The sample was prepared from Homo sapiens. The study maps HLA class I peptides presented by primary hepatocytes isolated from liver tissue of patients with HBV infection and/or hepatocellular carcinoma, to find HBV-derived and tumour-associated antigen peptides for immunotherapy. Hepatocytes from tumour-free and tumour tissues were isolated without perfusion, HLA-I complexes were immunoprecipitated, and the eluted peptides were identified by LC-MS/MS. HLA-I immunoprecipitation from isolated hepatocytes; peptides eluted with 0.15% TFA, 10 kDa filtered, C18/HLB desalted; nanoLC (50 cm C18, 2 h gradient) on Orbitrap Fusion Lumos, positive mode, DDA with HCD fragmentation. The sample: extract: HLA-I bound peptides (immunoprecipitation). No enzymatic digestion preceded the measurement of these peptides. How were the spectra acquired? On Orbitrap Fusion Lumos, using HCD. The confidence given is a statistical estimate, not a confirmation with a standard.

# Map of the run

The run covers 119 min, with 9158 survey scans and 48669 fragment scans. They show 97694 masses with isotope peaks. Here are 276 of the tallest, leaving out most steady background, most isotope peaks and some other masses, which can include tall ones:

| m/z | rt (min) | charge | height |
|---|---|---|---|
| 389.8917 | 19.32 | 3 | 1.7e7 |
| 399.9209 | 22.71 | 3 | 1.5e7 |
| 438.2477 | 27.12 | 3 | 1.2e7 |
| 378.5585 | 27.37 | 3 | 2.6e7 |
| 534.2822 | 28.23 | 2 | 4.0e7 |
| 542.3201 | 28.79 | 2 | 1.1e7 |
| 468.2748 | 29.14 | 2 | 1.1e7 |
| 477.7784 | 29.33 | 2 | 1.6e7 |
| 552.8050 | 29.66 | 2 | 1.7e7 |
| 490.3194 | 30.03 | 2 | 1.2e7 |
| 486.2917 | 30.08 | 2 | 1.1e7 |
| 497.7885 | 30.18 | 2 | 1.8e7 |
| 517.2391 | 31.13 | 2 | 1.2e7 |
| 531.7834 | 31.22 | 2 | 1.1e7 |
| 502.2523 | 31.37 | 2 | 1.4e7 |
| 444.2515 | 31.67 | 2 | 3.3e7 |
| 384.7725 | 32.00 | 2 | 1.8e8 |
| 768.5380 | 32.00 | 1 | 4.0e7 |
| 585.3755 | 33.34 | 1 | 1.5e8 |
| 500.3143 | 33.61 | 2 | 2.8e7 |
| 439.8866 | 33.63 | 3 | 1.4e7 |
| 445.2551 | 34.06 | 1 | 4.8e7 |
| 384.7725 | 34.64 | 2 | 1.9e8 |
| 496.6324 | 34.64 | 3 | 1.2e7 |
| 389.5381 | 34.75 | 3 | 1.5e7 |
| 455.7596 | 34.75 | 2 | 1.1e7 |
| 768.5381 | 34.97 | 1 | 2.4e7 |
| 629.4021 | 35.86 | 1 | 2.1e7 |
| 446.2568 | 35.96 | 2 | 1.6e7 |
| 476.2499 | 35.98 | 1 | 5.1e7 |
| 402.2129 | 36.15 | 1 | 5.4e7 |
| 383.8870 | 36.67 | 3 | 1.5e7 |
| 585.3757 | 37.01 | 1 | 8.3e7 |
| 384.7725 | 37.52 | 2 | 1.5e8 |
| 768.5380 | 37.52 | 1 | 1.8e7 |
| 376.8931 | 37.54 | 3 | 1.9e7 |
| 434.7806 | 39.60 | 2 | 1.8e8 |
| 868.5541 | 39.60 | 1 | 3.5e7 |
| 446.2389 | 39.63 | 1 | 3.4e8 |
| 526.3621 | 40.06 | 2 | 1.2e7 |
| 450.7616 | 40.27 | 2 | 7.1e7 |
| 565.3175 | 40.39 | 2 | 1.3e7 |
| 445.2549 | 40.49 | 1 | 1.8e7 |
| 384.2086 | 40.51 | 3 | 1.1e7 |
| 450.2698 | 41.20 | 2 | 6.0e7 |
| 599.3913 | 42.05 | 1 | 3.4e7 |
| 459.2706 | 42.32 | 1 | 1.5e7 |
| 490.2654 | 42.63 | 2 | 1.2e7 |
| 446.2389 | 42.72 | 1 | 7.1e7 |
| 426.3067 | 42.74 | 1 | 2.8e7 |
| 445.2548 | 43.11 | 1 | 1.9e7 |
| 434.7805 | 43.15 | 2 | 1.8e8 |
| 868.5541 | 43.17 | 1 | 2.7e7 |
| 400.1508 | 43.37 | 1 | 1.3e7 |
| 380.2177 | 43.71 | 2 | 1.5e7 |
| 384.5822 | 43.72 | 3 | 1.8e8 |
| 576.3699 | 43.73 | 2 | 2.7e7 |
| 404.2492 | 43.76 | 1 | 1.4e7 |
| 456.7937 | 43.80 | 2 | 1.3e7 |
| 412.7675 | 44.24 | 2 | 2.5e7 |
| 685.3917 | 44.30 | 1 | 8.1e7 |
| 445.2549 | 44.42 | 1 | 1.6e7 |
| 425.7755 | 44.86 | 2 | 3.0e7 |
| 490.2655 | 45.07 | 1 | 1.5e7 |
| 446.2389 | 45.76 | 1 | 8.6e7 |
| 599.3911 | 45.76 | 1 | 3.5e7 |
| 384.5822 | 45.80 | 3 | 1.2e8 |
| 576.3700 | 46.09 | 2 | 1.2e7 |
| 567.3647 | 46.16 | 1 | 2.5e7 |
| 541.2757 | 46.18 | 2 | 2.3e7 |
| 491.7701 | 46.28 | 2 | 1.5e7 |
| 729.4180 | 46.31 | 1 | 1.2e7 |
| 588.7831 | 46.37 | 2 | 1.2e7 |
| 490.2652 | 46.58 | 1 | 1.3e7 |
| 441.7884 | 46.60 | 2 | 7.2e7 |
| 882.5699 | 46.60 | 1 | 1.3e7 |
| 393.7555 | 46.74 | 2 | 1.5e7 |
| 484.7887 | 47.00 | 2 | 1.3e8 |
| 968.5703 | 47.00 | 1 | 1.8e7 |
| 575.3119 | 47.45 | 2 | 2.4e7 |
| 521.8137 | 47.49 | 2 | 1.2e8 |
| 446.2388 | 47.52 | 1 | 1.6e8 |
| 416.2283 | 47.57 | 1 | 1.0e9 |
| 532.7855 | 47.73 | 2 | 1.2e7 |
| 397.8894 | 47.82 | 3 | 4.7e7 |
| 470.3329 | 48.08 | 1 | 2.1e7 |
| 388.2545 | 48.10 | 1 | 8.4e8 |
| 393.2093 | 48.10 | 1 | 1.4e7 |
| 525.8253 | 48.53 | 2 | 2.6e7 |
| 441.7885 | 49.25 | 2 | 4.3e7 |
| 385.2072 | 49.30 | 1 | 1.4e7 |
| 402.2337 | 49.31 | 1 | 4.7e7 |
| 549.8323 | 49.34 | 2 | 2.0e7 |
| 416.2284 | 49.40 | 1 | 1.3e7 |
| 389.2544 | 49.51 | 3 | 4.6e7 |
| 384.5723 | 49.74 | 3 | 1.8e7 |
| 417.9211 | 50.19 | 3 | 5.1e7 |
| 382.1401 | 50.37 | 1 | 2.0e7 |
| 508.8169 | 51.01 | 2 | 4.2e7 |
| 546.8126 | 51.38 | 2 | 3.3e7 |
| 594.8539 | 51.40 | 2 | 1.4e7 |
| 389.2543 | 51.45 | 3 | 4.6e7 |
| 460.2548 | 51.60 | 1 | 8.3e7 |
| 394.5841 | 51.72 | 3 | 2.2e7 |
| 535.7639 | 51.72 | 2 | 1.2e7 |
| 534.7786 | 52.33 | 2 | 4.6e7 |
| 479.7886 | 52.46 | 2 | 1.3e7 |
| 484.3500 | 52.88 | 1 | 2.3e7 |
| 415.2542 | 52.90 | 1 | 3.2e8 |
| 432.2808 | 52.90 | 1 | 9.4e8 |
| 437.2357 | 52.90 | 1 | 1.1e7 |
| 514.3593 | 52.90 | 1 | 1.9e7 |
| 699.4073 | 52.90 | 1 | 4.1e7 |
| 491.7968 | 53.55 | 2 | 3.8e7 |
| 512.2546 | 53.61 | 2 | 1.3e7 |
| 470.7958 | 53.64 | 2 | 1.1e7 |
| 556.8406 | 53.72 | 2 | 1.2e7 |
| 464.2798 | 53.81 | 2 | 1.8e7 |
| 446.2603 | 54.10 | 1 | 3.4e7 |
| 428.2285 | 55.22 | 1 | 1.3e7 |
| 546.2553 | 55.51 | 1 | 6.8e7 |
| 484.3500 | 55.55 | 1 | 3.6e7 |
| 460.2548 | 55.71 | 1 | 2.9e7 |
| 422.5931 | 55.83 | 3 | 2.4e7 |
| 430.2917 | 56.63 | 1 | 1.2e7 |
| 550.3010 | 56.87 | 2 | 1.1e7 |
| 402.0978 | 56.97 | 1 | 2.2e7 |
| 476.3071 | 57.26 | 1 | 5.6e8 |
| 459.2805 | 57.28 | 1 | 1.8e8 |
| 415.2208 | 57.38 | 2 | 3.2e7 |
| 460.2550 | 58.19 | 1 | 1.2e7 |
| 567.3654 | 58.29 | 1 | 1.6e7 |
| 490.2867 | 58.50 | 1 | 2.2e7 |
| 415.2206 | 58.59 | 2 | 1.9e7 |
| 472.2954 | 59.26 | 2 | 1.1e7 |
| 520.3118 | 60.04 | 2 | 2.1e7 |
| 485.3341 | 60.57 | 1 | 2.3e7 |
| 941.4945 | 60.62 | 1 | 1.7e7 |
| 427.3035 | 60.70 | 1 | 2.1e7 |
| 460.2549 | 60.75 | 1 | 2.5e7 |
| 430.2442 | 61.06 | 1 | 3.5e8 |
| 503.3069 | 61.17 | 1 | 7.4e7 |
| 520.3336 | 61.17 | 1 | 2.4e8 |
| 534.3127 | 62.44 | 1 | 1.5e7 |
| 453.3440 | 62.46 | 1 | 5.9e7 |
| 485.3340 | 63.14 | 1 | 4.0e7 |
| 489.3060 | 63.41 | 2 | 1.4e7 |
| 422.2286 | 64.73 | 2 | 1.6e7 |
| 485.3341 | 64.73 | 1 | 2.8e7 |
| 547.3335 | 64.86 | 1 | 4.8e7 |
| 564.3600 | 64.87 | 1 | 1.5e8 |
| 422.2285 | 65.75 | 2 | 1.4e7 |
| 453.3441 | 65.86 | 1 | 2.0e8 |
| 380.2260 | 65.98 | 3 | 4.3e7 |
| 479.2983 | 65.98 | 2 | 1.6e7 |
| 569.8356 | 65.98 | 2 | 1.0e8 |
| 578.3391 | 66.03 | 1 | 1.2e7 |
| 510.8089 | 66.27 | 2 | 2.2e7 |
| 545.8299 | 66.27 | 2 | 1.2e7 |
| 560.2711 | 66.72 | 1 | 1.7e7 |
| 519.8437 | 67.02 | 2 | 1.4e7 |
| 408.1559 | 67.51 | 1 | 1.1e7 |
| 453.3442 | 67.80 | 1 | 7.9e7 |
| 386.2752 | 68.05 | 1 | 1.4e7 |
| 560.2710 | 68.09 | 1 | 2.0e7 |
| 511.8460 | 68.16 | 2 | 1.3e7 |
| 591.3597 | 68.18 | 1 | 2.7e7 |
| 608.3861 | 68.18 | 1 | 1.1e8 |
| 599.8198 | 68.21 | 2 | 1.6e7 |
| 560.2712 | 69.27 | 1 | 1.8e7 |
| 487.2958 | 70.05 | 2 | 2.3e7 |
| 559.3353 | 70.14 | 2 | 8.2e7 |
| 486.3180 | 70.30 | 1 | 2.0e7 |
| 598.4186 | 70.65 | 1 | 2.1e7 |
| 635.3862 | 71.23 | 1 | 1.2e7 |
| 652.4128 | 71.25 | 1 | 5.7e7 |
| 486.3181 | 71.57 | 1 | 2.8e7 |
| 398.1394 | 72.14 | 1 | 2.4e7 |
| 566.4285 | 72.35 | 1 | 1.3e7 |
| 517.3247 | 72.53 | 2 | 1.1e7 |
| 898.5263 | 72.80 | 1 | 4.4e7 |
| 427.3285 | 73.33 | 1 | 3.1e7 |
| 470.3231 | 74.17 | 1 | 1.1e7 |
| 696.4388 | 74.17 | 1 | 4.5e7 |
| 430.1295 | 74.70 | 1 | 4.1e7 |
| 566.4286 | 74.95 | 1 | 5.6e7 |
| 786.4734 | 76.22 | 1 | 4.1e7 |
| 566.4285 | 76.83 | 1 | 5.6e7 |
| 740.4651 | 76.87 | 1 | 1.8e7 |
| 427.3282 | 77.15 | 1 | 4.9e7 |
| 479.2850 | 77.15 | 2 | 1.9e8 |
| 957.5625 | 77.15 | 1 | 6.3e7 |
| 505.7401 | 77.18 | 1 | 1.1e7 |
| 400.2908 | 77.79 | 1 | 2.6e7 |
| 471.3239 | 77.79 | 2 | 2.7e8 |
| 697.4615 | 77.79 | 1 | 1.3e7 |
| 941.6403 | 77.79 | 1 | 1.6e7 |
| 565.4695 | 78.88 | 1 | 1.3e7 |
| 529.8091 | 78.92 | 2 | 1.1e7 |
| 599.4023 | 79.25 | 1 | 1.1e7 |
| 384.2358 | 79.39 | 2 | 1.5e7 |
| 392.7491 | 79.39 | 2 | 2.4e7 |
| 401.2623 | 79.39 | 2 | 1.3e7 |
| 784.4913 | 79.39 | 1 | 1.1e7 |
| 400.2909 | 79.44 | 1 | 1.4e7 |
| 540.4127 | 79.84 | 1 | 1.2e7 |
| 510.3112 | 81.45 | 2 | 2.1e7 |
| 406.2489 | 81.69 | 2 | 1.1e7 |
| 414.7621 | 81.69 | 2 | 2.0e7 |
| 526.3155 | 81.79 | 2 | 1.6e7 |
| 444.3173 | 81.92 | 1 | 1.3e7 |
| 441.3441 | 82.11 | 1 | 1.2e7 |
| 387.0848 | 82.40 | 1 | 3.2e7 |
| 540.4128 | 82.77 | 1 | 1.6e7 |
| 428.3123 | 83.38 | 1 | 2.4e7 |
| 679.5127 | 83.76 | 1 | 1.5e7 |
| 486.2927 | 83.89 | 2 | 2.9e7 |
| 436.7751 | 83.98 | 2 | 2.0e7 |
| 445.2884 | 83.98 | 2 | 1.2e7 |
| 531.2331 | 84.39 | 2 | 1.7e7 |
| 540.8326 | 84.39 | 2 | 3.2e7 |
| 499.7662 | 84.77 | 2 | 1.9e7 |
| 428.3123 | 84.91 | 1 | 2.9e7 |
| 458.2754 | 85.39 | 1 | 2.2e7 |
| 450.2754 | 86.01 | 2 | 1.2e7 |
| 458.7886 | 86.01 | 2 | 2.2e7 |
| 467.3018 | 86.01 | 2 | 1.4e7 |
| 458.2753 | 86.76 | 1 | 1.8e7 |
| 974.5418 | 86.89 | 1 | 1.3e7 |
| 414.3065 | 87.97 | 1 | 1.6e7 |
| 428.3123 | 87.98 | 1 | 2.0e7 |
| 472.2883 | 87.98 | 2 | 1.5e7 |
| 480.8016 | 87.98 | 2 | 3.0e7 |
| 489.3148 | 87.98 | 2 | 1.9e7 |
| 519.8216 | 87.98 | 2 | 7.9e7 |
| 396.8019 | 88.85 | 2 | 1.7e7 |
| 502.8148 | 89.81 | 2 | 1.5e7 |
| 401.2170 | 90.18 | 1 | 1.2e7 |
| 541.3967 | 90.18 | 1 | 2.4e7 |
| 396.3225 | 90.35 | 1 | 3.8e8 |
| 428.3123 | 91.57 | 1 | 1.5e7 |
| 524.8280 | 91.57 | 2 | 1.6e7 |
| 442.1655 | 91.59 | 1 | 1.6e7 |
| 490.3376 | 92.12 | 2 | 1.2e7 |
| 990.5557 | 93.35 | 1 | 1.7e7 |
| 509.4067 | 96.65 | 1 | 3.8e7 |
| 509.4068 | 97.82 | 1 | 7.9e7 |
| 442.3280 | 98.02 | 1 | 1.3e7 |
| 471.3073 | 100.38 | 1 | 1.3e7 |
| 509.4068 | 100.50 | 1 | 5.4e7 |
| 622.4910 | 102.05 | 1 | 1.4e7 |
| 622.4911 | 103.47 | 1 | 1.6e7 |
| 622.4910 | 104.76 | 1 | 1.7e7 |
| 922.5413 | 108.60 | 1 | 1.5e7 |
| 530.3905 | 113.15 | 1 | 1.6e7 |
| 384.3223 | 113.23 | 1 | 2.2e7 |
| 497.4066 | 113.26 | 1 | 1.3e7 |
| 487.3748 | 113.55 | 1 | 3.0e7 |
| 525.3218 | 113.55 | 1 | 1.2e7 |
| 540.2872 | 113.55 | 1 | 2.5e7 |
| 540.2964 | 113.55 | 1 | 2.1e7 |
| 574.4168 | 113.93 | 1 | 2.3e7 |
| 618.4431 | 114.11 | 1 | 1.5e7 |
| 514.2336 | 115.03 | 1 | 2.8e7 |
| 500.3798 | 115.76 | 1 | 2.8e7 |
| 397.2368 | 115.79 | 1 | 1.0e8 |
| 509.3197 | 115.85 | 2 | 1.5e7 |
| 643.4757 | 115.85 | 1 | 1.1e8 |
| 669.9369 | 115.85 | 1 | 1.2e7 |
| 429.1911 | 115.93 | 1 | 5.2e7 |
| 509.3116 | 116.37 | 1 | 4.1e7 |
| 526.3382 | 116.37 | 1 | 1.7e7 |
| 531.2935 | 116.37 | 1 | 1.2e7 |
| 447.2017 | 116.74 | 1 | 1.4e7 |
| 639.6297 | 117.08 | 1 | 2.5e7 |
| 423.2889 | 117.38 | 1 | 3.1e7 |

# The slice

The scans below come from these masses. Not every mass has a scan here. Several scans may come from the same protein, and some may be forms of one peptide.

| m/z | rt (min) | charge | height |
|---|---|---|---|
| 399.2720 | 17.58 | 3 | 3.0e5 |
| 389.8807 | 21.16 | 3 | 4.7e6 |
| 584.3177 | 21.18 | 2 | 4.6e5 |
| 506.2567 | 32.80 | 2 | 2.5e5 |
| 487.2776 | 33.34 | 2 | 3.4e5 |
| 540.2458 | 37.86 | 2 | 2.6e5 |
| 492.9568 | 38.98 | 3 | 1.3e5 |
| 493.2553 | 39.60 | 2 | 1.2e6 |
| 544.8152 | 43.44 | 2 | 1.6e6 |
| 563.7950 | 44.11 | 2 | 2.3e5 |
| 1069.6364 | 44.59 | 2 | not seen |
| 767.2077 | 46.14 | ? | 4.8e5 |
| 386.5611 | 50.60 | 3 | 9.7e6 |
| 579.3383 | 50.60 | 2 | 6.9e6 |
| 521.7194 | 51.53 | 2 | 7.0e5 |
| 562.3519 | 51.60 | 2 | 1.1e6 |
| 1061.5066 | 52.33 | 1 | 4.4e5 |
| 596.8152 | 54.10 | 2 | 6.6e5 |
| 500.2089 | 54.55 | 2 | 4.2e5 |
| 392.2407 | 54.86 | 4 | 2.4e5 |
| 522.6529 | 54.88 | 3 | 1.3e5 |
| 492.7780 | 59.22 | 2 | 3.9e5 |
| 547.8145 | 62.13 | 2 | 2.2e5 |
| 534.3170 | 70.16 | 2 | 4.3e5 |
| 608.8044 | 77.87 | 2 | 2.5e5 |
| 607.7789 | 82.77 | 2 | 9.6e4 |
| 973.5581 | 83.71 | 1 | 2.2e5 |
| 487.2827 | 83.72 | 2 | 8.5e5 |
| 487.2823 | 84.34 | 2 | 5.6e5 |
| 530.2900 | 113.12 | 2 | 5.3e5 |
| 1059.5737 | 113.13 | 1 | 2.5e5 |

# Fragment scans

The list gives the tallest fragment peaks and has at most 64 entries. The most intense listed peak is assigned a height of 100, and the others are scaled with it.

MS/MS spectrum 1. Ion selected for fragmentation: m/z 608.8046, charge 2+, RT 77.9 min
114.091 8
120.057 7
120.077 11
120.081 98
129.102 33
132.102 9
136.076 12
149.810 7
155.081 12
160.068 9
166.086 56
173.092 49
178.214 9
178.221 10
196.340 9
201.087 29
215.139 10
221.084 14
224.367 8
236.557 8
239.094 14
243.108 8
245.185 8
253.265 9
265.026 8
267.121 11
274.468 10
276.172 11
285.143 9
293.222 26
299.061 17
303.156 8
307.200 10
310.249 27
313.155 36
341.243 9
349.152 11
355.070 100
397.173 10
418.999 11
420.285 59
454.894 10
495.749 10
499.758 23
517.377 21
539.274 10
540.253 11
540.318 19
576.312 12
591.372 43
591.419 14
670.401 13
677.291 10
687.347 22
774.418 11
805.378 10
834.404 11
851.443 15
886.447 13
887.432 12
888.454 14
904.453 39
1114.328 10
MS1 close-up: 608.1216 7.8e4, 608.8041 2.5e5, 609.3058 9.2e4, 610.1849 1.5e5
Rank 1: AEQNSFKVFF (99%)
Annotation: 120.081 = imm(F), 166.086 = y1, 173.092 = a2, 201.087 = b2, 313.155 = y2, 349.152 = int(NSF), 499.758 = y8-H2O²⁺, 540.318 = y4, 677.291 = b6, 774.418 = y6, 805.378 = b7, 886.447 = b8-H2O, 887.432 = b8-NH3, 888.454 = y7, 904.453 = b8

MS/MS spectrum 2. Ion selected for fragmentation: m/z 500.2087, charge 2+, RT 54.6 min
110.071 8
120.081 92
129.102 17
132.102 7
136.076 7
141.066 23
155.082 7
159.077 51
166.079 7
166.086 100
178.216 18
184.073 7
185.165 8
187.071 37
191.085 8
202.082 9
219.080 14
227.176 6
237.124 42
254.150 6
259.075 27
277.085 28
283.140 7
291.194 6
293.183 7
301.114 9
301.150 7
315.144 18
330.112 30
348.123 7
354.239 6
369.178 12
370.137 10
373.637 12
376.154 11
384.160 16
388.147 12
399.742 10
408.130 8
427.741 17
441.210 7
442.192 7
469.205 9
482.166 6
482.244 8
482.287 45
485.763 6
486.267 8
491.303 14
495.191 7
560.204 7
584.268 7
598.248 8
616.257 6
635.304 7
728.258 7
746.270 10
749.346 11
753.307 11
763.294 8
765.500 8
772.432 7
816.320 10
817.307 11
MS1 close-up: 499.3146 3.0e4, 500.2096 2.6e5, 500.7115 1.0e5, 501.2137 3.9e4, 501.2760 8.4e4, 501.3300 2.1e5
Rank 1: GENSVEM[Oxidation]AF (99%)
Annotation: 120.081 = imm(F), 159.077 = a2, 166.086 = y1, 184.073 = int(NS-H2O), 187.071 = b2, 191.085 = int(M[Oxidation]A-CO), 202.082 = int(NS), 219.080 = int(M[Oxidation]A), 237.124 = y2, 259.075 = int(EM[Oxidation]-H2O), 277.085 = int(EM[Oxidation]), 283.140 = int(NSV-H2O), 301.114 = b3, 301.150 = int(NSV), 330.112 = int(EM[Oxidation]A-H2O), 348.123 = int(EM[Oxidation]A), 370.137 = b4-H2O, 376.154 = int(VEM[Oxidation]), 384.160 = y3, 388.147 = b4, 469.205 = b5-H2O, 495.191 = y4-H2O, 598.248 = b6-H2O, 616.257 = b6, 635.304 = y6-CH4SO, 746.270 = b7-NH3, 749.346 = y7-CH4SO, 763.294 = b7, 816.320 = b8-H2O, 817.307 = b8-NH3

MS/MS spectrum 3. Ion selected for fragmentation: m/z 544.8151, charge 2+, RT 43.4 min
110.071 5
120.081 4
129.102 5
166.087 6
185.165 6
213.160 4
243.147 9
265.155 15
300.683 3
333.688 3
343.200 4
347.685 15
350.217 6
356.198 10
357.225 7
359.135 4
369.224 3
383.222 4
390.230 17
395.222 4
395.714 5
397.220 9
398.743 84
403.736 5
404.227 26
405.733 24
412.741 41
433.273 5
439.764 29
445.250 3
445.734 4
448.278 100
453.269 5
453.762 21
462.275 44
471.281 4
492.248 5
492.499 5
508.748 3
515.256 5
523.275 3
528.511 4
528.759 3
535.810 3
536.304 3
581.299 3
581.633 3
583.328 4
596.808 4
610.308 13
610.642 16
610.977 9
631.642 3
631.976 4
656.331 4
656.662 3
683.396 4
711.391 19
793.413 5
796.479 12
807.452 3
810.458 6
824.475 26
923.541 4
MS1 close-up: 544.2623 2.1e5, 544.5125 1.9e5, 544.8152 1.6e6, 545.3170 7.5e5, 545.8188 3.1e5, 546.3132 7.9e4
Rank 1: SPRKNQIVF (99%)
Annotation: 120.081 = imm(F), 166.087 = y1, 265.155 = y2, 347.685 = b6-NH3²⁺, 356.198 = b6²⁺, 403.736 = b7-H2O²⁺, 404.227 = b7-NH3²⁺, 412.741 = b7²⁺, 453.269 = b8-H2O²⁺, 453.762 = b8-NH3²⁺, 462.275 = b8²⁺, 535.810 = precursor-H2O²⁺, 536.304 = precursor-NH3²⁺, 583.328 = b5, 683.396 = a6, 711.391 = b6, 796.479 = a7, 807.452 = b7-NH3, 824.475 = b7, 923.541 = b8

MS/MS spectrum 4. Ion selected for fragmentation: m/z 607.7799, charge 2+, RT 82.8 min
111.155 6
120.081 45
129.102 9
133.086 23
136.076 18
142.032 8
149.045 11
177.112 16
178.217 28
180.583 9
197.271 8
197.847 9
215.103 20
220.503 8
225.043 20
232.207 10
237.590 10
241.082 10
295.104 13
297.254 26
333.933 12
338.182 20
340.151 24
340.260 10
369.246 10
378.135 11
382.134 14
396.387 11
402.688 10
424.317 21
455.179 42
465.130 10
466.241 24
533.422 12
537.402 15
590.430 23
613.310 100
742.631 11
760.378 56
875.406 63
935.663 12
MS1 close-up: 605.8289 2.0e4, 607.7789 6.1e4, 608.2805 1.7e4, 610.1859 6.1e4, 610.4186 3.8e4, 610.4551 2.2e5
Rank 1: [Gln->pyro-Glu]-QEVDFFQRY (99%)
Annotation: 120.081 = imm(F), 136.076 = imm(Y), 215.103 = int(VD), 241.082 = b2, 338.182 = y2, 340.151 = b3, 455.179 = b4, 466.241 = y3, 613.310 = y4, 760.378 = y5, 875.406 = y6

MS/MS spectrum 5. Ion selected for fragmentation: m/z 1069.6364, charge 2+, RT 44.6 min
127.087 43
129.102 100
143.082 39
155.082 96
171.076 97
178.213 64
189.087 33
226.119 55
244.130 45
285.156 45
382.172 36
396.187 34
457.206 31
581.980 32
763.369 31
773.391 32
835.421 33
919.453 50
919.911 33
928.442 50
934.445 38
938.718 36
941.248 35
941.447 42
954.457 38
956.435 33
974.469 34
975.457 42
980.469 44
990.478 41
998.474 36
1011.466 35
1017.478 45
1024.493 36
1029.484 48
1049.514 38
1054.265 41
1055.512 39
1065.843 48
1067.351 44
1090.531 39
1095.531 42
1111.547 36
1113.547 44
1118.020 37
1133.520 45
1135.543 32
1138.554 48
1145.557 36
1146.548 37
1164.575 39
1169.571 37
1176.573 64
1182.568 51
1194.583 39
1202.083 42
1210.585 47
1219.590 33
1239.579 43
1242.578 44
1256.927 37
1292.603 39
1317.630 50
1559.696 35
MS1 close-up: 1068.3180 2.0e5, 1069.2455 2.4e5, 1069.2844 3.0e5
Rank 1: unknown

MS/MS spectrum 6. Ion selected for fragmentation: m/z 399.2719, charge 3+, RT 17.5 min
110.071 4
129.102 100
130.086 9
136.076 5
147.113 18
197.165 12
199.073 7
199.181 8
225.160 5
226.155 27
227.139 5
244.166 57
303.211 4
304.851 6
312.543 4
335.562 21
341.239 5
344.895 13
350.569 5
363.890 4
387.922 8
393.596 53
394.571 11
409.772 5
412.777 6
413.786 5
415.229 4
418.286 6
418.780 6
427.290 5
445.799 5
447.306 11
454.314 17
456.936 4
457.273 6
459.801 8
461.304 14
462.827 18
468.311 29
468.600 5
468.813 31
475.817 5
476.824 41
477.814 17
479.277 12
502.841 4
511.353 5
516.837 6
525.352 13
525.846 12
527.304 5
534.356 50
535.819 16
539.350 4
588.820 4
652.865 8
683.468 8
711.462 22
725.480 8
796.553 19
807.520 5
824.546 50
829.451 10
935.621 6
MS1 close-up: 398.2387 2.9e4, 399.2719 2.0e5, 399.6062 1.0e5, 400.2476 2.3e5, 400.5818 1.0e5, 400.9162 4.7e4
Rank 1: KLQKRKAVPK (99%)
Annotation: 129.102 = y1-H2O, 130.086 = y1-NH3, 147.113 = y1, 225.160 = b2-NH3, 226.155 = y2-H2O, 227.139 = y2-NH3, 244.166 = y2, 393.596 = precursor-NH3³⁺, 413.786 = y7²⁺, 418.286 = b7-H2O²⁺, 418.780 = b7-NH3²⁺, 427.290 = b7²⁺, 468.311 = b8-NH3²⁺, 468.813 = b8-NH3²⁺+i, 476.824 = b8²⁺, 477.814 = y8²⁺, 516.837 = b9-NH3²⁺, 525.352 = b9²⁺, 525.846 = y9-NH3²⁺, 534.356 = y9²⁺, 935.621 = b8-NH3

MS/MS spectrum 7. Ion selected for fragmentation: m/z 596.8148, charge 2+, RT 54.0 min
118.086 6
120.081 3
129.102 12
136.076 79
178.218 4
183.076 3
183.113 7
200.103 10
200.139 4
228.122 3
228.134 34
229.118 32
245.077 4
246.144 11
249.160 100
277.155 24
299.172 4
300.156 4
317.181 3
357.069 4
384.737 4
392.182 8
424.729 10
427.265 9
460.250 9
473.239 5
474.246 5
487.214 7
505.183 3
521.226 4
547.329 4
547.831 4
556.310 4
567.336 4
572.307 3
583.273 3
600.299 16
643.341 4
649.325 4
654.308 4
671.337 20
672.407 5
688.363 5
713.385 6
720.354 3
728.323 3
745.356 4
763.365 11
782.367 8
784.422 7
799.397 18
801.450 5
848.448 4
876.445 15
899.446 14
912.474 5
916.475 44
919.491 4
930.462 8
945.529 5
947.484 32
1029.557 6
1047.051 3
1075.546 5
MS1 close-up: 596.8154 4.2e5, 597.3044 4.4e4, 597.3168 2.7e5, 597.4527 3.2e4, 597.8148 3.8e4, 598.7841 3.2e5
Rank 1: YLDEKNLAQV (99%)
Annotation: 118.086 = y1, 136.076 = imm(Y), 200.103 = int(AQ), 228.134 = y2-H2O, 229.118 = y2-NH3, 245.077 = int(DE), 246.144 = y2, 249.160 = a2, 277.155 = b2, 299.172 = y3-H2O, 300.156 = y3-NH3, 317.181 = y3, 392.182 = b3, 427.265 = int(KNLA), 474.246 = b8²⁺, 487.214 = int(DEKN), 521.226 = b4, 649.325 = b5, 672.407 = y6, 745.356 = b6-H2O, 763.365 = b6, 784.422 = y7-NH3, 801.450 = y7, 848.448 = a7, 876.445 = b7, 899.446 = y8-NH3, 916.475 = y8, 919.491 = a8, 930.462 = b8-NH3, 947.484 = b8, 1029.557 = y9, 1075.546 = b9

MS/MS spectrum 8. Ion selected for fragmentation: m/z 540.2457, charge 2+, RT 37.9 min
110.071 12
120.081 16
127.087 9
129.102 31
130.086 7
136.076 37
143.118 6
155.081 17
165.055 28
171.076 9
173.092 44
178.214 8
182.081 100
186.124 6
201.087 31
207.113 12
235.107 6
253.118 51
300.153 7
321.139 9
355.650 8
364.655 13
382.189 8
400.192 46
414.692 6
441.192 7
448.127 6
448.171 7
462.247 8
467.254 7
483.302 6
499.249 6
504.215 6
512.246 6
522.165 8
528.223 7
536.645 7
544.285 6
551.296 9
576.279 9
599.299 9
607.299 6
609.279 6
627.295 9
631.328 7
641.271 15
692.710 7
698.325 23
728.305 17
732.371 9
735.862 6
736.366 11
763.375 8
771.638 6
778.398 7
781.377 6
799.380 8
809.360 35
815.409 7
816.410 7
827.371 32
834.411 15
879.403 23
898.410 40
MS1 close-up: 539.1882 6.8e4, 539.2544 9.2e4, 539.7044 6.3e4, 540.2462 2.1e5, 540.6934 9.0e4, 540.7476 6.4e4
Rank 1: AEM[Oxidation]GVHSVAY (99%)
Annotation: 110.071 = imm(H), 136.076 = imm(Y), 173.092 = a2, 182.081 = y1, 201.087 = b2, 235.107 = y2-H2O, 253.118 = y2, 321.139 = b6²⁺, 355.650 = b7-H2O²⁺, 364.655 = b7²⁺, 441.192 = int(M[Oxidation]GVH), 504.215 = b5, 576.279 = y5, 641.271 = b6, 728.305 = b7, 732.371 = y7, 763.375 = b8-CH4SO, 799.380 = a8, 809.360 = b8-H2O, 815.409 = y8-CH4SO, 816.410 = y8-CH4SO+i, 827.371 = b8, 834.411 = b9-CH4SO, 879.403 = y8, 898.410 = b9

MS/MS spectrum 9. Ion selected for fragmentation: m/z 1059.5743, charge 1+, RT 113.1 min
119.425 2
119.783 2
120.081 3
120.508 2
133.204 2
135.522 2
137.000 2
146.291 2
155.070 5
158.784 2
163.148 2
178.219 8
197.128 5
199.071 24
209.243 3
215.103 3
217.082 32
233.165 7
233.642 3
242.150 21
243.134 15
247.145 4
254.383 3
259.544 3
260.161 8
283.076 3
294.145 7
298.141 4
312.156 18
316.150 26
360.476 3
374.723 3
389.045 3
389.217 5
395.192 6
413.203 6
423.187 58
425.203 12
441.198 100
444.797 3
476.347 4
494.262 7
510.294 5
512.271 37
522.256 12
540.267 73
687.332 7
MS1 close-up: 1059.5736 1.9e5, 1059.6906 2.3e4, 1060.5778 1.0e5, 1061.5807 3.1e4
Rank 1: [Gln->pyro-Glu]-QLSEVFIQL (99%)
Annotation: 120.081 = imm(F), 197.128 = a2, 199.071 = int(SE-H2O), 217.082 = int(SE), 242.150 = y2-H2O, 247.145 = int(VF), 260.161 = y2, 298.141 = int(SEV-H2O), 312.156 = b3, 316.150 = int(SEV), 389.217 = int(FIQ), 413.203 = a4, 423.187 = b4-H2O, 441.198 = b4, 512.271 = a5, 522.256 = b5-H2O, 540.267 = b5, 687.332 = b6

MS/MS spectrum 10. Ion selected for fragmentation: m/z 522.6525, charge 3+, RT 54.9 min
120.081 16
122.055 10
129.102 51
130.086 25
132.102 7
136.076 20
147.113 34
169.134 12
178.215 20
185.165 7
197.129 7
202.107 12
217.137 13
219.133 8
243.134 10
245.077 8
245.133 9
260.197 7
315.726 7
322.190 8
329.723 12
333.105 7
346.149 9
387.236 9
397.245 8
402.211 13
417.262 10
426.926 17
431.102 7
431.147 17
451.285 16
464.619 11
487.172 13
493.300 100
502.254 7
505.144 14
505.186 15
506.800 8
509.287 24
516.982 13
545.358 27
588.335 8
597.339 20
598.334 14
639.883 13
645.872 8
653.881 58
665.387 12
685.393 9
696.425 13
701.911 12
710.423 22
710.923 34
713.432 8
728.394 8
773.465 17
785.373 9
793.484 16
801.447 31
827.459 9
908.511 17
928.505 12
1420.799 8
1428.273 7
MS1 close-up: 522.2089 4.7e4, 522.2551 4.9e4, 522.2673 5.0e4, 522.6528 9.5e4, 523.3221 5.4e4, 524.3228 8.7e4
Rank 1: RLFKIDKEYLLK (99%)
Annotation: 120.081 = imm(F), 129.102 = y1-H2O, 130.086 = y1-NH3, 136.076 = imm(Y), 147.113 = y1, 260.197 = y2, 329.723 = b5²⁺, 387.236 = b6²⁺, 397.245 = y6²⁺, 417.262 = b3, 451.285 = b7²⁺, 506.800 = b8-H2O²⁺, 516.982 = precursor-NH3³⁺, 545.358 = b4, 588.335 = b9-H2O²⁺, 597.339 = b9²⁺, 639.883 = y10-H2O²⁺, 653.881 = b10²⁺, 665.387 = y5, 696.425 = y11-H2O²⁺, 701.911 = b11-NH3²⁺, 710.423 = b11²⁺, 710.923 = b11²⁺+i, 773.465 = b6, 793.484 = y6, 908.511 = y7

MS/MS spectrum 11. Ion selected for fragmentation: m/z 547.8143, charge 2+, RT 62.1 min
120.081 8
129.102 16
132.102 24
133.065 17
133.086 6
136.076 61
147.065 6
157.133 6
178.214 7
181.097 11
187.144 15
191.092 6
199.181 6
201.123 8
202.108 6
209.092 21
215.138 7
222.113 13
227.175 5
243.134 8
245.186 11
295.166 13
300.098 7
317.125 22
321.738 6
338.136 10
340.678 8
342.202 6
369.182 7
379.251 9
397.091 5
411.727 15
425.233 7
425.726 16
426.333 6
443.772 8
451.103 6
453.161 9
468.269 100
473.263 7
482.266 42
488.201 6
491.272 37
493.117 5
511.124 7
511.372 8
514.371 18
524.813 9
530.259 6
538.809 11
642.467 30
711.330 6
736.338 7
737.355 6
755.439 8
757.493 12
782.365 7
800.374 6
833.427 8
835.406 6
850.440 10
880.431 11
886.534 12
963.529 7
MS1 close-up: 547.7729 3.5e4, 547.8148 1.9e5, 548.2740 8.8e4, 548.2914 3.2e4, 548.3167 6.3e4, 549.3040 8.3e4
Rank 1: [Gln->pyro-Glu]-QPEDKRLLL (99%)
Annotation: 132.102 = y1, 181.097 = a2, 209.092 = b2, 227.175 = y2-H2O, 245.186 = y2, 321.738 = y5²⁺, 338.136 = b3, 369.182 = b6²⁺, 379.251 = y6²⁺, 425.726 = b7²⁺, 443.772 = y7²⁺, 453.161 = b4, 473.263 = b8-H2O²⁺, 482.266 = b8²⁺, 511.372 = int(KRLL), 514.371 = y4, 538.809 = precursor-H2O²⁺, 642.467 = y5, 737.355 = b6, 757.493 = y6, 850.440 = b7, 886.534 = y7, 963.529 = b8

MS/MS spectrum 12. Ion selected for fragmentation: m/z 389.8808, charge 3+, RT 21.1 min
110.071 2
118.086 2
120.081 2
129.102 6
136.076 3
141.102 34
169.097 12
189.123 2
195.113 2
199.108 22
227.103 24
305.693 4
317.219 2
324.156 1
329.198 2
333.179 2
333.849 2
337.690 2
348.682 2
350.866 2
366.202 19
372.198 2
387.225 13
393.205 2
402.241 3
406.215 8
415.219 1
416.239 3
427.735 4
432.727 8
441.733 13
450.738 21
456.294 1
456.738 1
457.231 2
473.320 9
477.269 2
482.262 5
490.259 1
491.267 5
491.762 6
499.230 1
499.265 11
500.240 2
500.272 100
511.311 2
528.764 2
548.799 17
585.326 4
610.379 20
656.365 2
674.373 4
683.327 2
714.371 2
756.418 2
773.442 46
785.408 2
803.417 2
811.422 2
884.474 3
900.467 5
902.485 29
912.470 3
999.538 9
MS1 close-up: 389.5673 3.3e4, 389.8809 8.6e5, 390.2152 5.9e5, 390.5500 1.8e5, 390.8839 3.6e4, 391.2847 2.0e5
Rank 1: APPEYHRKAV (99%)
Annotation: 110.071 = imm(H), 118.086 = y1, 136.076 = imm(Y), 141.102 = a2, 169.097 = b2, 189.123 = y2, 195.113 = int(PP), 199.108 = int(PE-CO), 227.103 = int(PE), 305.693 = y5²⁺, 317.219 = y3, 324.156 = int(PPE), 333.849 = y8³⁺, 366.202 = y9³⁺, 387.225 = y6²⁺, 456.294 = y4-NH3, 457.231 = int(YHR), 473.320 = y4, 490.259 = b8²⁺, 491.267 = y8-H2O²⁺, 491.762 = y8-NH3²⁺, 500.272 = y8²⁺, 548.799 = y9²⁺, 585.326 = int(YHRK), 610.379 = y5, 683.327 = int(PEYHR), 756.418 = y6-NH3, 773.442 = y6, 811.422 = int(PEYHRK), 884.474 = y7-H2O, 902.485 = y7, 999.538 = y8

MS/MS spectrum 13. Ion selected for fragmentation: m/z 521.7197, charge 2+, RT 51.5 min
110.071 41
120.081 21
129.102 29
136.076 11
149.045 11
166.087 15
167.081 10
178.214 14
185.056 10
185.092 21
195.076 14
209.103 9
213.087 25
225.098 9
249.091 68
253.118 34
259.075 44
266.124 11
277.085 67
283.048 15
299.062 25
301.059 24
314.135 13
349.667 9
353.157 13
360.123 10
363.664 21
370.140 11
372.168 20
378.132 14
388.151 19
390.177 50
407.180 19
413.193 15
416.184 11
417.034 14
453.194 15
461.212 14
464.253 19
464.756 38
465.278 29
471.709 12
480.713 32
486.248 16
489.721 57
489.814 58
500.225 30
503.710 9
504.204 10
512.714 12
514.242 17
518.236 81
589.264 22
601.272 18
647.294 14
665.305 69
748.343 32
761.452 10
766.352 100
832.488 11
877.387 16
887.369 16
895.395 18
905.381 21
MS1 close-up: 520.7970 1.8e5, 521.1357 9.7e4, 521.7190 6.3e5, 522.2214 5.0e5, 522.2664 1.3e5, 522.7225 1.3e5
Rank 1: M[Oxidation]ETFGAHSF (99%)
Annotation: 110.071 = imm(H), 120.081 = imm(F), 166.087 = y1, 209.103 = int(AH), 213.087 = b2-CH4SO, 225.098 = int(HS), 249.091 = a2, 253.118 = y2, 259.075 = b2-H2O, 266.124 = int(GAH), 277.085 = b2, 314.135 = b3-CH4SO, 353.157 = int(GAHS), 360.123 = b3-H2O, 372.168 = y3-H2O, 378.132 = b3, 390.177 = y3, 413.193 = int(FGAH), 461.212 = y4, 489.721 = precursor-CH4SO²⁺, 500.225 = y5-H2O, 512.714 = precursor-H2O²⁺, 518.236 = y5, 589.264 = b6-CH4SO, 647.294 = y6-H2O, 665.305 = y6, 748.343 = y7-H2O, 766.352 = y7, 877.387 = y8-H2O, 895.395 = y8

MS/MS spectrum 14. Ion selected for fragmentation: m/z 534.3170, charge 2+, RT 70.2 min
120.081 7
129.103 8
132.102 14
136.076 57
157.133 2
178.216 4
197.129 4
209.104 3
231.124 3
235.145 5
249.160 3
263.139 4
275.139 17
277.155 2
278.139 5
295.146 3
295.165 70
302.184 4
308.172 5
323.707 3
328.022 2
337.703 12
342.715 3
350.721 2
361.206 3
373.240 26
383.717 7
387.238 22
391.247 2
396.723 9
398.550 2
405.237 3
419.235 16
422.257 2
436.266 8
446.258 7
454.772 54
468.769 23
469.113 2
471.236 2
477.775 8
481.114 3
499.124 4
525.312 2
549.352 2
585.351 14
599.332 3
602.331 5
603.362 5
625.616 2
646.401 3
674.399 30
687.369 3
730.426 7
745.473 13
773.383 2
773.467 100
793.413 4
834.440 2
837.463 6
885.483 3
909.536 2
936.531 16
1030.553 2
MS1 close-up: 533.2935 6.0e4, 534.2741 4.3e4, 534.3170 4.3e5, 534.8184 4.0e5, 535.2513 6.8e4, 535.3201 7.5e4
Rank 1: [Gln->pyro-Glu]-QLIKHAVYL (99%)
Annotation: 132.102 = y1, 136.076 = imm(Y), 197.129 = a2, 209.104 = int(HA), 235.145 = int(VY-CO), 263.139 = int(VY), 277.155 = y2-H2O, 295.165 = y2, 302.184 = b5²⁺, 308.172 = int(HAV), 337.703 = b6²⁺, 387.238 = b7²⁺, 422.257 = y7²⁺, 436.266 = int(KHAV), 468.769 = b8²⁺, 471.236 = int(HAVY), 525.312 = precursor-H2O²⁺, 585.351 = b5-H2O, 602.331 = y5, 603.362 = b5, 646.401 = a6, 674.399 = b6, 730.426 = y6, 745.473 = a7, 773.467 = b7, 936.531 = b8

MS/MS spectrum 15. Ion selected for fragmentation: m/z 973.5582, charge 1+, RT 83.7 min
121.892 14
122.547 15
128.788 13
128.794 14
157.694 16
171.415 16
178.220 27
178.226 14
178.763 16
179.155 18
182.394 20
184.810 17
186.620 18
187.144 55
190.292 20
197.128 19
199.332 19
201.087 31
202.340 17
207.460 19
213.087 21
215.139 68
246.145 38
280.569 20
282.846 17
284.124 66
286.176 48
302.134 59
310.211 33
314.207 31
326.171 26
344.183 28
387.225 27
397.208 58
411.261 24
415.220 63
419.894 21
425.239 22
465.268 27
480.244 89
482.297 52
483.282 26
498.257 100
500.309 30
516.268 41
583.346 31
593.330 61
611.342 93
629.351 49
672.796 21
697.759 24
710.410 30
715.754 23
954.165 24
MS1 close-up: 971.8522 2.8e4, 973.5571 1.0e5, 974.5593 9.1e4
Rank 1: TLAETLVNL (99%)
Annotation: 187.144 = a2, 215.139 = b2, 246.145 = y2, 284.124 = int(AET-H2O), 286.176 = b3, 302.134 = int(AET), 314.207 = int(TLV), 326.171 = int(ETL-H2O), 344.183 = int(ETL), 387.225 = a4, 397.208 = b4-H2O, 415.220 = b4, 498.257 = b5-H2O, 516.268 = b5, 611.342 = b6-H2O, 629.351 = b6, 710.410 = b7-H2O

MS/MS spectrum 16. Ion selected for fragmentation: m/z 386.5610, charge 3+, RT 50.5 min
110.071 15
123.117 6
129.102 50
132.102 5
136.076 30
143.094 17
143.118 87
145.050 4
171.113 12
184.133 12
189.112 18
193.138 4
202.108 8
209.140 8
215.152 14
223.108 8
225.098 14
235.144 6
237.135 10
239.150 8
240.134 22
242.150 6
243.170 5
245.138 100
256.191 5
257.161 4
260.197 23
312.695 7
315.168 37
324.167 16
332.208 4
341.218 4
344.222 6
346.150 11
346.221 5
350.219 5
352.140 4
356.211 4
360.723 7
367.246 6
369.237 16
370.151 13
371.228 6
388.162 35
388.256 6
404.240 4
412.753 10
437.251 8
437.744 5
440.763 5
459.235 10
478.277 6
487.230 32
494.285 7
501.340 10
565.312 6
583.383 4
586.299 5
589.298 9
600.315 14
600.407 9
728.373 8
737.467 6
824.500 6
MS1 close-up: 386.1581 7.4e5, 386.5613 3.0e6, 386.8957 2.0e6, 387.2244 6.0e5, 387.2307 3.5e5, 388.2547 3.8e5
Rank 1: AVYSHVIQKL (99%)
Annotation: 110.071 = imm(H), 132.102 = y1, 136.076 = imm(Y), 143.118 = a2, 171.113 = b2, 243.170 = y2-NH3, 260.197 = y2, 324.167 = int(SHV), 341.218 = int(VIQ), 350.219 = int(HVI), 360.723 = y6-NH3²⁺, 369.237 = y6²⁺, 370.151 = int(YSH-H2O), 371.228 = y3-NH3, 388.162 = int(YSH), 388.256 = y3, 404.240 = y7-NH3²⁺, 412.753 = y7²⁺, 437.251 = int(SHVI), 478.277 = int(HVIQ), 487.230 = int(VYSH), 494.285 = y8²⁺, 501.340 = y4, 583.383 = y5-NH3, 600.407 = y5, 737.467 = y6, 824.500 = y7

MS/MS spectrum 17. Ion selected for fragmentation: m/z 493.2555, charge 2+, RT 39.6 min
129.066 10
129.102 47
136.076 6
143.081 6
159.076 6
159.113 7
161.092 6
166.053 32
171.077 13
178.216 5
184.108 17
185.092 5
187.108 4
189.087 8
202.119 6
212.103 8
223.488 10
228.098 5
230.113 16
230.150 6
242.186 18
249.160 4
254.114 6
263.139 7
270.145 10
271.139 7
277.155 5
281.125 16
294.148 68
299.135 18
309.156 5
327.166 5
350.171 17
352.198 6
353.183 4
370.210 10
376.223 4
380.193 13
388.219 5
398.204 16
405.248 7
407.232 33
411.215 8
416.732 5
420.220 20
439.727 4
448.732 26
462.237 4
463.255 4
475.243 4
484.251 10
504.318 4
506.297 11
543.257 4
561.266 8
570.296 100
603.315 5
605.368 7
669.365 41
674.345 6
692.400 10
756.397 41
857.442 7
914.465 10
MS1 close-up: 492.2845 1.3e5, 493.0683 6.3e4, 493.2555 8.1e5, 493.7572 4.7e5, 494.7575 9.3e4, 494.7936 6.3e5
Rank 1: AGTSVYLKM[Oxidation] (99%)
Annotation: 129.066 = b2, 136.076 = imm(Y), 159.076 = int(GT), 159.113 = int(SV-CO), 161.092 = int(TS-CO), 166.053 = y1, 171.077 = int(TS-H2O), 187.108 = int(SV), 189.087 = int(TS), 202.119 = a3, 212.103 = b3-H2O, 230.113 = b3, 230.150 = y2-CH4SO, 242.186 = int(LK), 249.160 = int(YL-CO), 263.139 = int(VY), 277.155 = int(YL), 294.148 = y2, 299.135 = b4-H2O, 350.171 = int(SVY), 376.223 = int(VYL), 398.204 = b5-H2O, 405.248 = int(YLK), 407.232 = y3, 420.220 = y7-H2O²⁺, 448.732 = y8-H2O²⁺, 463.255 = int(SVYL), 484.251 = precursor-H2O²⁺, 504.318 = int(VYLK), 506.297 = y4-CH4SO, 561.266 = b6-H2O, 570.296 = y4, 605.368 = y5-CH4SO, 669.365 = y5, 674.345 = b7-H2O, 692.400 = y6-CH4SO, 756.397 = y6, 857.442 = y7, 914.465 = y8

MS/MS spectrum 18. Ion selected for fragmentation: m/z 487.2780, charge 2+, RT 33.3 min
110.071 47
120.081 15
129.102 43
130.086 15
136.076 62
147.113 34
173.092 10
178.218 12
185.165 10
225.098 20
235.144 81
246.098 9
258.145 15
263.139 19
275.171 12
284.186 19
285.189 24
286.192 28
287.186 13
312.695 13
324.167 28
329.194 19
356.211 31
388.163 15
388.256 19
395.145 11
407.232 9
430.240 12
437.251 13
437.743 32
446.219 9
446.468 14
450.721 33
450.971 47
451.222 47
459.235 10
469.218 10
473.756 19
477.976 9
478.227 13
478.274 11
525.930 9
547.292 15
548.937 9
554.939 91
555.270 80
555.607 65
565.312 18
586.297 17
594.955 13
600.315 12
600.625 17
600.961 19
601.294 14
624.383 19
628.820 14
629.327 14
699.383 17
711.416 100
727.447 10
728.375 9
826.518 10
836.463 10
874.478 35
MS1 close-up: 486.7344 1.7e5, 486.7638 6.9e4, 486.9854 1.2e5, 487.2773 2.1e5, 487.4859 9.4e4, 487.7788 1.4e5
Rank 1: VYSHVIQK (99%)
Annotation: 110.071 = imm(H), 129.102 = y1-H2O, 130.086 = y1-NH3, 136.076 = imm(Y), 147.113 = y1, 235.144 = a2, 258.145 = y2-NH3, 263.139 = b2, 275.171 = y2, 312.695 = y5²⁺, 324.167 = int(SHV), 356.211 = y6²⁺, 388.163 = int(YSH), 388.256 = y3, 437.251 = int(SHVI), 437.743 = y7²⁺, 469.218 = b4-H2O, 478.274 = precursor-H2O²⁺, 586.297 = b5, 624.383 = y5, 699.383 = b6, 711.416 = y6, 874.478 = y7

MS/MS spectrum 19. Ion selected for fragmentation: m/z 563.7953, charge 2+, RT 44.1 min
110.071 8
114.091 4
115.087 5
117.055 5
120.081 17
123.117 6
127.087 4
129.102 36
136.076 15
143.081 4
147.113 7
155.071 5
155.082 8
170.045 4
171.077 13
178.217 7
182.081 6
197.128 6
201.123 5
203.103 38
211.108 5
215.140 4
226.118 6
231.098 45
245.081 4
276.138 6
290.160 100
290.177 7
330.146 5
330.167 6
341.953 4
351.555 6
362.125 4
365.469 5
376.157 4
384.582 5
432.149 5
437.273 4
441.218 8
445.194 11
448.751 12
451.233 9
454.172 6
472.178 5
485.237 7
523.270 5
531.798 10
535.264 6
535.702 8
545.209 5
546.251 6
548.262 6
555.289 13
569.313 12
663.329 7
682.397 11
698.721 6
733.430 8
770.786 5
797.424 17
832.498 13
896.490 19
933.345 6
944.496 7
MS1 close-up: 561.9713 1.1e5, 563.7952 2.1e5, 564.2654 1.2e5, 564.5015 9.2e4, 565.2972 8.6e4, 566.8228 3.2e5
Rank 1: TEVDIKM[Oxidation]KF (99%)
Annotation: 120.081 = imm(F), 203.103 = a2, 231.098 = b2, 330.167 = b3, 441.218 = y3, 445.194 = b4, 448.751 = y7²⁺, 531.798 = precursor-CH4SO²⁺, 569.313 = y4, 682.397 = y5, 733.430 = y6-CH4SO, 797.424 = y6, 832.498 = y7-CH4SO, 896.490 = y7

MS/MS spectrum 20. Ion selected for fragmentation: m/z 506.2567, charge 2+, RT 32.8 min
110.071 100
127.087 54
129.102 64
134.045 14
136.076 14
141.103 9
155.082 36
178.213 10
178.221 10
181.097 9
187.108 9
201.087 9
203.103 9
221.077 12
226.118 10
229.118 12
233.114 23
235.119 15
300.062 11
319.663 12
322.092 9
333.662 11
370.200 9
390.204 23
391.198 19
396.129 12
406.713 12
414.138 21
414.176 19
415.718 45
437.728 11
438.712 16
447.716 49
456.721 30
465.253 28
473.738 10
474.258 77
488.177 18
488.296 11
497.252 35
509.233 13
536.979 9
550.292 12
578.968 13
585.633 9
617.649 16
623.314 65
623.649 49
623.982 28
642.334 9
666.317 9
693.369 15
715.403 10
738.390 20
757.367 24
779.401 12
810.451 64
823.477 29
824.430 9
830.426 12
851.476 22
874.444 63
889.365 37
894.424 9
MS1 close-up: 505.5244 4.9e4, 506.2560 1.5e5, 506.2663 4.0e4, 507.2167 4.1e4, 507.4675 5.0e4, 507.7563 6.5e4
Rank 1: HPRM[Oxidation]GALDV (99%)
Annotation: 110.071 = imm(H), 233.114 = y2, 235.119 = b2, 333.662 = b6²⁺, 390.204 = b7²⁺, 437.728 = y8²⁺, 438.712 = b8-H2O²⁺, 447.716 = b8²⁺, 474.258 = y5, 497.252 = precursor-H2O²⁺, 666.317 = b6, 715.403 = b7-CH4SO, 779.401 = b7, 810.451 = y8-CH4SO, 830.426 = b8-CH4SO, 874.444 = y8, 894.424 = b8

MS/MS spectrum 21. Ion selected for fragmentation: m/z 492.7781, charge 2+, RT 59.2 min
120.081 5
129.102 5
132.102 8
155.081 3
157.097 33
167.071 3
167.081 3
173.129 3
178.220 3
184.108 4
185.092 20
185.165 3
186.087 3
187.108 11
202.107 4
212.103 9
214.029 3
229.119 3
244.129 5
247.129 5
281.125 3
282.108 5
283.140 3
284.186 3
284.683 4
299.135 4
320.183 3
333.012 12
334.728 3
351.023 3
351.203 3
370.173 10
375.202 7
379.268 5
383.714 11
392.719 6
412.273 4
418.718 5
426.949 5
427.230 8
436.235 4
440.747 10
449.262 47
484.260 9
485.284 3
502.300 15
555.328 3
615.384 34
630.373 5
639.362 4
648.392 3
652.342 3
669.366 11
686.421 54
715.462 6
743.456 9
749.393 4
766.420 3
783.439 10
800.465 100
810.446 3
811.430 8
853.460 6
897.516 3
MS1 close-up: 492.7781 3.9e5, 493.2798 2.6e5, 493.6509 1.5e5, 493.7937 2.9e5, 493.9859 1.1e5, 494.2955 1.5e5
Rank 1: SPNALRVDI (99%)
Annotation: 132.102 = y1, 157.097 = a2, 167.081 = b2-H2O, 184.108 = int(PN-CO), 185.092 = b2, 186.087 = int(NA), 212.103 = int(PN), 229.119 = y2-H2O, 247.129 = y2, 281.125 = b3-H2O, 282.108 = b3-NH3, 283.140 = int(PNA), 299.135 = b3, 320.183 = b6²⁺, 370.173 = b4, 418.718 = b8-NH3²⁺, 427.230 = b8²⁺, 440.747 = y8-NH3²⁺, 449.262 = y8²⁺, 484.260 = precursor-NH3²⁺, 502.300 = y4, 615.384 = y5, 639.362 = b6, 686.421 = y6, 783.439 = y7-NH3, 800.465 = y7, 853.460 = b8, 897.516 = y8

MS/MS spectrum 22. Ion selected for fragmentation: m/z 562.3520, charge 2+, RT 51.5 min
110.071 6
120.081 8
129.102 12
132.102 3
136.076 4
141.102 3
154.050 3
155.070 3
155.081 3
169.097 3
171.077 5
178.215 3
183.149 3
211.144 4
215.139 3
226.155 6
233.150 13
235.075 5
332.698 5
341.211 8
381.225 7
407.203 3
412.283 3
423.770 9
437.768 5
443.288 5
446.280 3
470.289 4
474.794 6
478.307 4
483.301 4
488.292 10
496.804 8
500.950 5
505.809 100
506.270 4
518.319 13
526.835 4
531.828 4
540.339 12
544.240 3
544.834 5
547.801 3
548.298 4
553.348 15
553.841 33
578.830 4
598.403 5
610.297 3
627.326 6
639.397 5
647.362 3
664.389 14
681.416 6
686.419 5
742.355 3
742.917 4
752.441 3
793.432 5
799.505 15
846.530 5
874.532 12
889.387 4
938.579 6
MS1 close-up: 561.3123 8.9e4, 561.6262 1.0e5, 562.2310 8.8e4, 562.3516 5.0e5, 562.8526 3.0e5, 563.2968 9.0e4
Rank 1: APRLSRPITL (99%)
Annotation: 132.102 = y1, 141.102 = a2, 169.097 = b2, 183.149 = int(PI-CO), 211.144 = int(PI), 215.139 = y2-H2O, 233.150 = y2, 332.698 = b6-NH3²⁺, 341.211 = b6²⁺, 381.225 = b7-NH3²⁺, 437.768 = b8-NH3²⁺, 443.288 = y4, 446.280 = b8²⁺, 478.307 = y8²⁺, 488.292 = b9-NH3²⁺, 496.804 = b9²⁺, 518.319 = y9-NH3²⁺, 526.835 = y9²⁺, 553.348 = precursor-H2O²⁺, 553.841 = precursor-NH3²⁺, 664.389 = b6-NH3, 681.416 = b6, 686.419 = y6, 799.505 = y7, 874.532 = b8-NH3, 938.579 = y8-NH3

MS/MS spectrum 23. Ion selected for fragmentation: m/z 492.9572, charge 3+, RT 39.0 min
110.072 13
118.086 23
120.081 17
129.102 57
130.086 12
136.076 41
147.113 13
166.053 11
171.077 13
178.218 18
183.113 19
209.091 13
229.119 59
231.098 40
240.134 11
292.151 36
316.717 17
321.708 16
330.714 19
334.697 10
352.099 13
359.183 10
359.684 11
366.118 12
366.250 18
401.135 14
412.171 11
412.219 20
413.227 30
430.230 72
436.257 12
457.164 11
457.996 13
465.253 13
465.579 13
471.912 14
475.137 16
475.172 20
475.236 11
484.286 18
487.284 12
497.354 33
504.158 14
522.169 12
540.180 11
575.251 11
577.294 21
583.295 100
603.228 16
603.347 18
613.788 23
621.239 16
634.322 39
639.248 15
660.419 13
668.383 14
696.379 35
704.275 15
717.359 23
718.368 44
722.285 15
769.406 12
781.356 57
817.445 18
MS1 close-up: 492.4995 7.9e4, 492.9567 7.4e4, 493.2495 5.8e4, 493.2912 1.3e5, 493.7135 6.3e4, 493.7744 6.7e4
Rank 1: RVLKYVDTNLQK (90%)
Annotation: 120.081 = b2-NH3²⁺, 129.102 = y1-H2O, 130.086 = y1-NH3, 136.076 = imm(Y), 147.113 = y1, 321.708 = b5-H2O²⁺, 330.714 = b5²⁺, 359.684 = y6²⁺, 484.286 = y4-H2O, 487.284 = precursor-NH3³⁺, 497.354 = b4, 603.347 = y5, 660.419 = b5, 718.368 = y6, 817.445 = y7

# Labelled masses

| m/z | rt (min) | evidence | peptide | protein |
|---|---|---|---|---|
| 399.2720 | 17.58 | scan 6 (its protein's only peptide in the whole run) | KLQKRKAVPK | ZBTB11 (rests on one peptide) |
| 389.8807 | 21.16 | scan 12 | APPEYHRKAV | MORF4L1 |
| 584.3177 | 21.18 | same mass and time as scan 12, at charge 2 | APPEYHRKAV | MORF4L1 |
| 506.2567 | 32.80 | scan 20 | HPRM[Oxidation]GALDV | FTCD |
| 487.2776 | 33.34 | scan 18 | VYSHVIQK | SDS |
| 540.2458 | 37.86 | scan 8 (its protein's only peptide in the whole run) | AEM[Oxidation]GVHSVAY | UCKL1 (rests on one peptide) |
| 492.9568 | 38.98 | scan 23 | RVLKYVDTNLQK | MORF4L1 |
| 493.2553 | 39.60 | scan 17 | AGTSVYLKM[Oxidation] | SDS |
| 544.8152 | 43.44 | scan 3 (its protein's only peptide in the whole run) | SPRKNQIVF | ENAH (rests on one peptide) |
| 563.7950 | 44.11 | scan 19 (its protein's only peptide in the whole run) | TEVDIKM[Oxidation]KF | SAMD9L (rests on one peptide) |
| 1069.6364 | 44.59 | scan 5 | unknown | - |
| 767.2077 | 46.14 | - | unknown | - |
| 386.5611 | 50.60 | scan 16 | AVYSHVIQKL | SDS |
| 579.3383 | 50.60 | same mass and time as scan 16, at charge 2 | AVYSHVIQKL | SDS |
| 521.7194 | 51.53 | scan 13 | M[Oxidation]ETFGAHSF | SDS |
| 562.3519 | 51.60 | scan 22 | APRLSRPITL | SIGLEC1 |
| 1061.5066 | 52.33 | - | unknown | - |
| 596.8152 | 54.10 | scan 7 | YLDEKNLAQV | FTCD |
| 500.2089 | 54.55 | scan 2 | GENSVEM[Oxidation]AF | SIGLEC1 |
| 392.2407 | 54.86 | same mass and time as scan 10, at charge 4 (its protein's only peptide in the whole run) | RLFKIDKEYLLK | SAT1 (rests on one peptide) |
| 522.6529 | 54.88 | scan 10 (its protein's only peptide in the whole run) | RLFKIDKEYLLK | SAT1 (rests on one peptide) |
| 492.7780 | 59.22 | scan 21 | SPNALRVDI | SIGLEC1 |
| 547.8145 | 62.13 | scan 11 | [Gln->pyro-Glu]-QPEDKRLLL | ITGA6 |
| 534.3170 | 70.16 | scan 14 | [Gln->pyro-Glu]-QLIKHAVYL | APPBP2 |
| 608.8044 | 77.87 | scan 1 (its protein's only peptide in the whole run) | AEQNSFKVFF | PFKFB2 (rests on one peptide) |
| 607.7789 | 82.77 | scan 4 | [Gln->pyro-Glu]-QEVDFFQRY | INTS4 |
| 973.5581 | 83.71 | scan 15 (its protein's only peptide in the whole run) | TLAETLVNL | ANKRD52 (rests on one peptide) |
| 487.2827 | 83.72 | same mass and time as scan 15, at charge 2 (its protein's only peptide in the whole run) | TLAETLVNL | ANKRD52 (rests on one peptide) |
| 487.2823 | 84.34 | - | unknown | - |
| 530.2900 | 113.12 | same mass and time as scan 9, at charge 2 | [Gln->pyro-Glu]-QLSEVFIQL | SMARCA2 (or a close relative) |
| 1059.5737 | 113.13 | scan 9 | [Gln->pyro-Glu]-QLSEVFIQL | SMARCA2 (or a close relative) |

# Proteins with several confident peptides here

- Scans 2, 21 and 22: 3 peptides of Sialoadhesin (SIGLEC1, Q9BZZ2). These scans cover residues 1157-1166, 1592-1600 and 1676-1684 of its 1709 residues.
- Scans 7 and 20: 2 peptides of Formimidoyltransferase-cyclodeaminase (FTCD, O95954). These scans cover residues 82-90 and 225-234 of its 541 residues.
- Scans 12 and 23: 2 peptides of Mortality factor 4-like protein 1 (MORF4L1, Q9UBU8). These scans cover residues 100-111 and 353-362 of its 362 residues.
- Scans 13, 16, 17 and 18: 4 peptides of L-serine dehydratase/L-threonine deaminase (SDS, P20132). These scans cover residues 23-31, 193-201 and 276-285 of its 328 residues.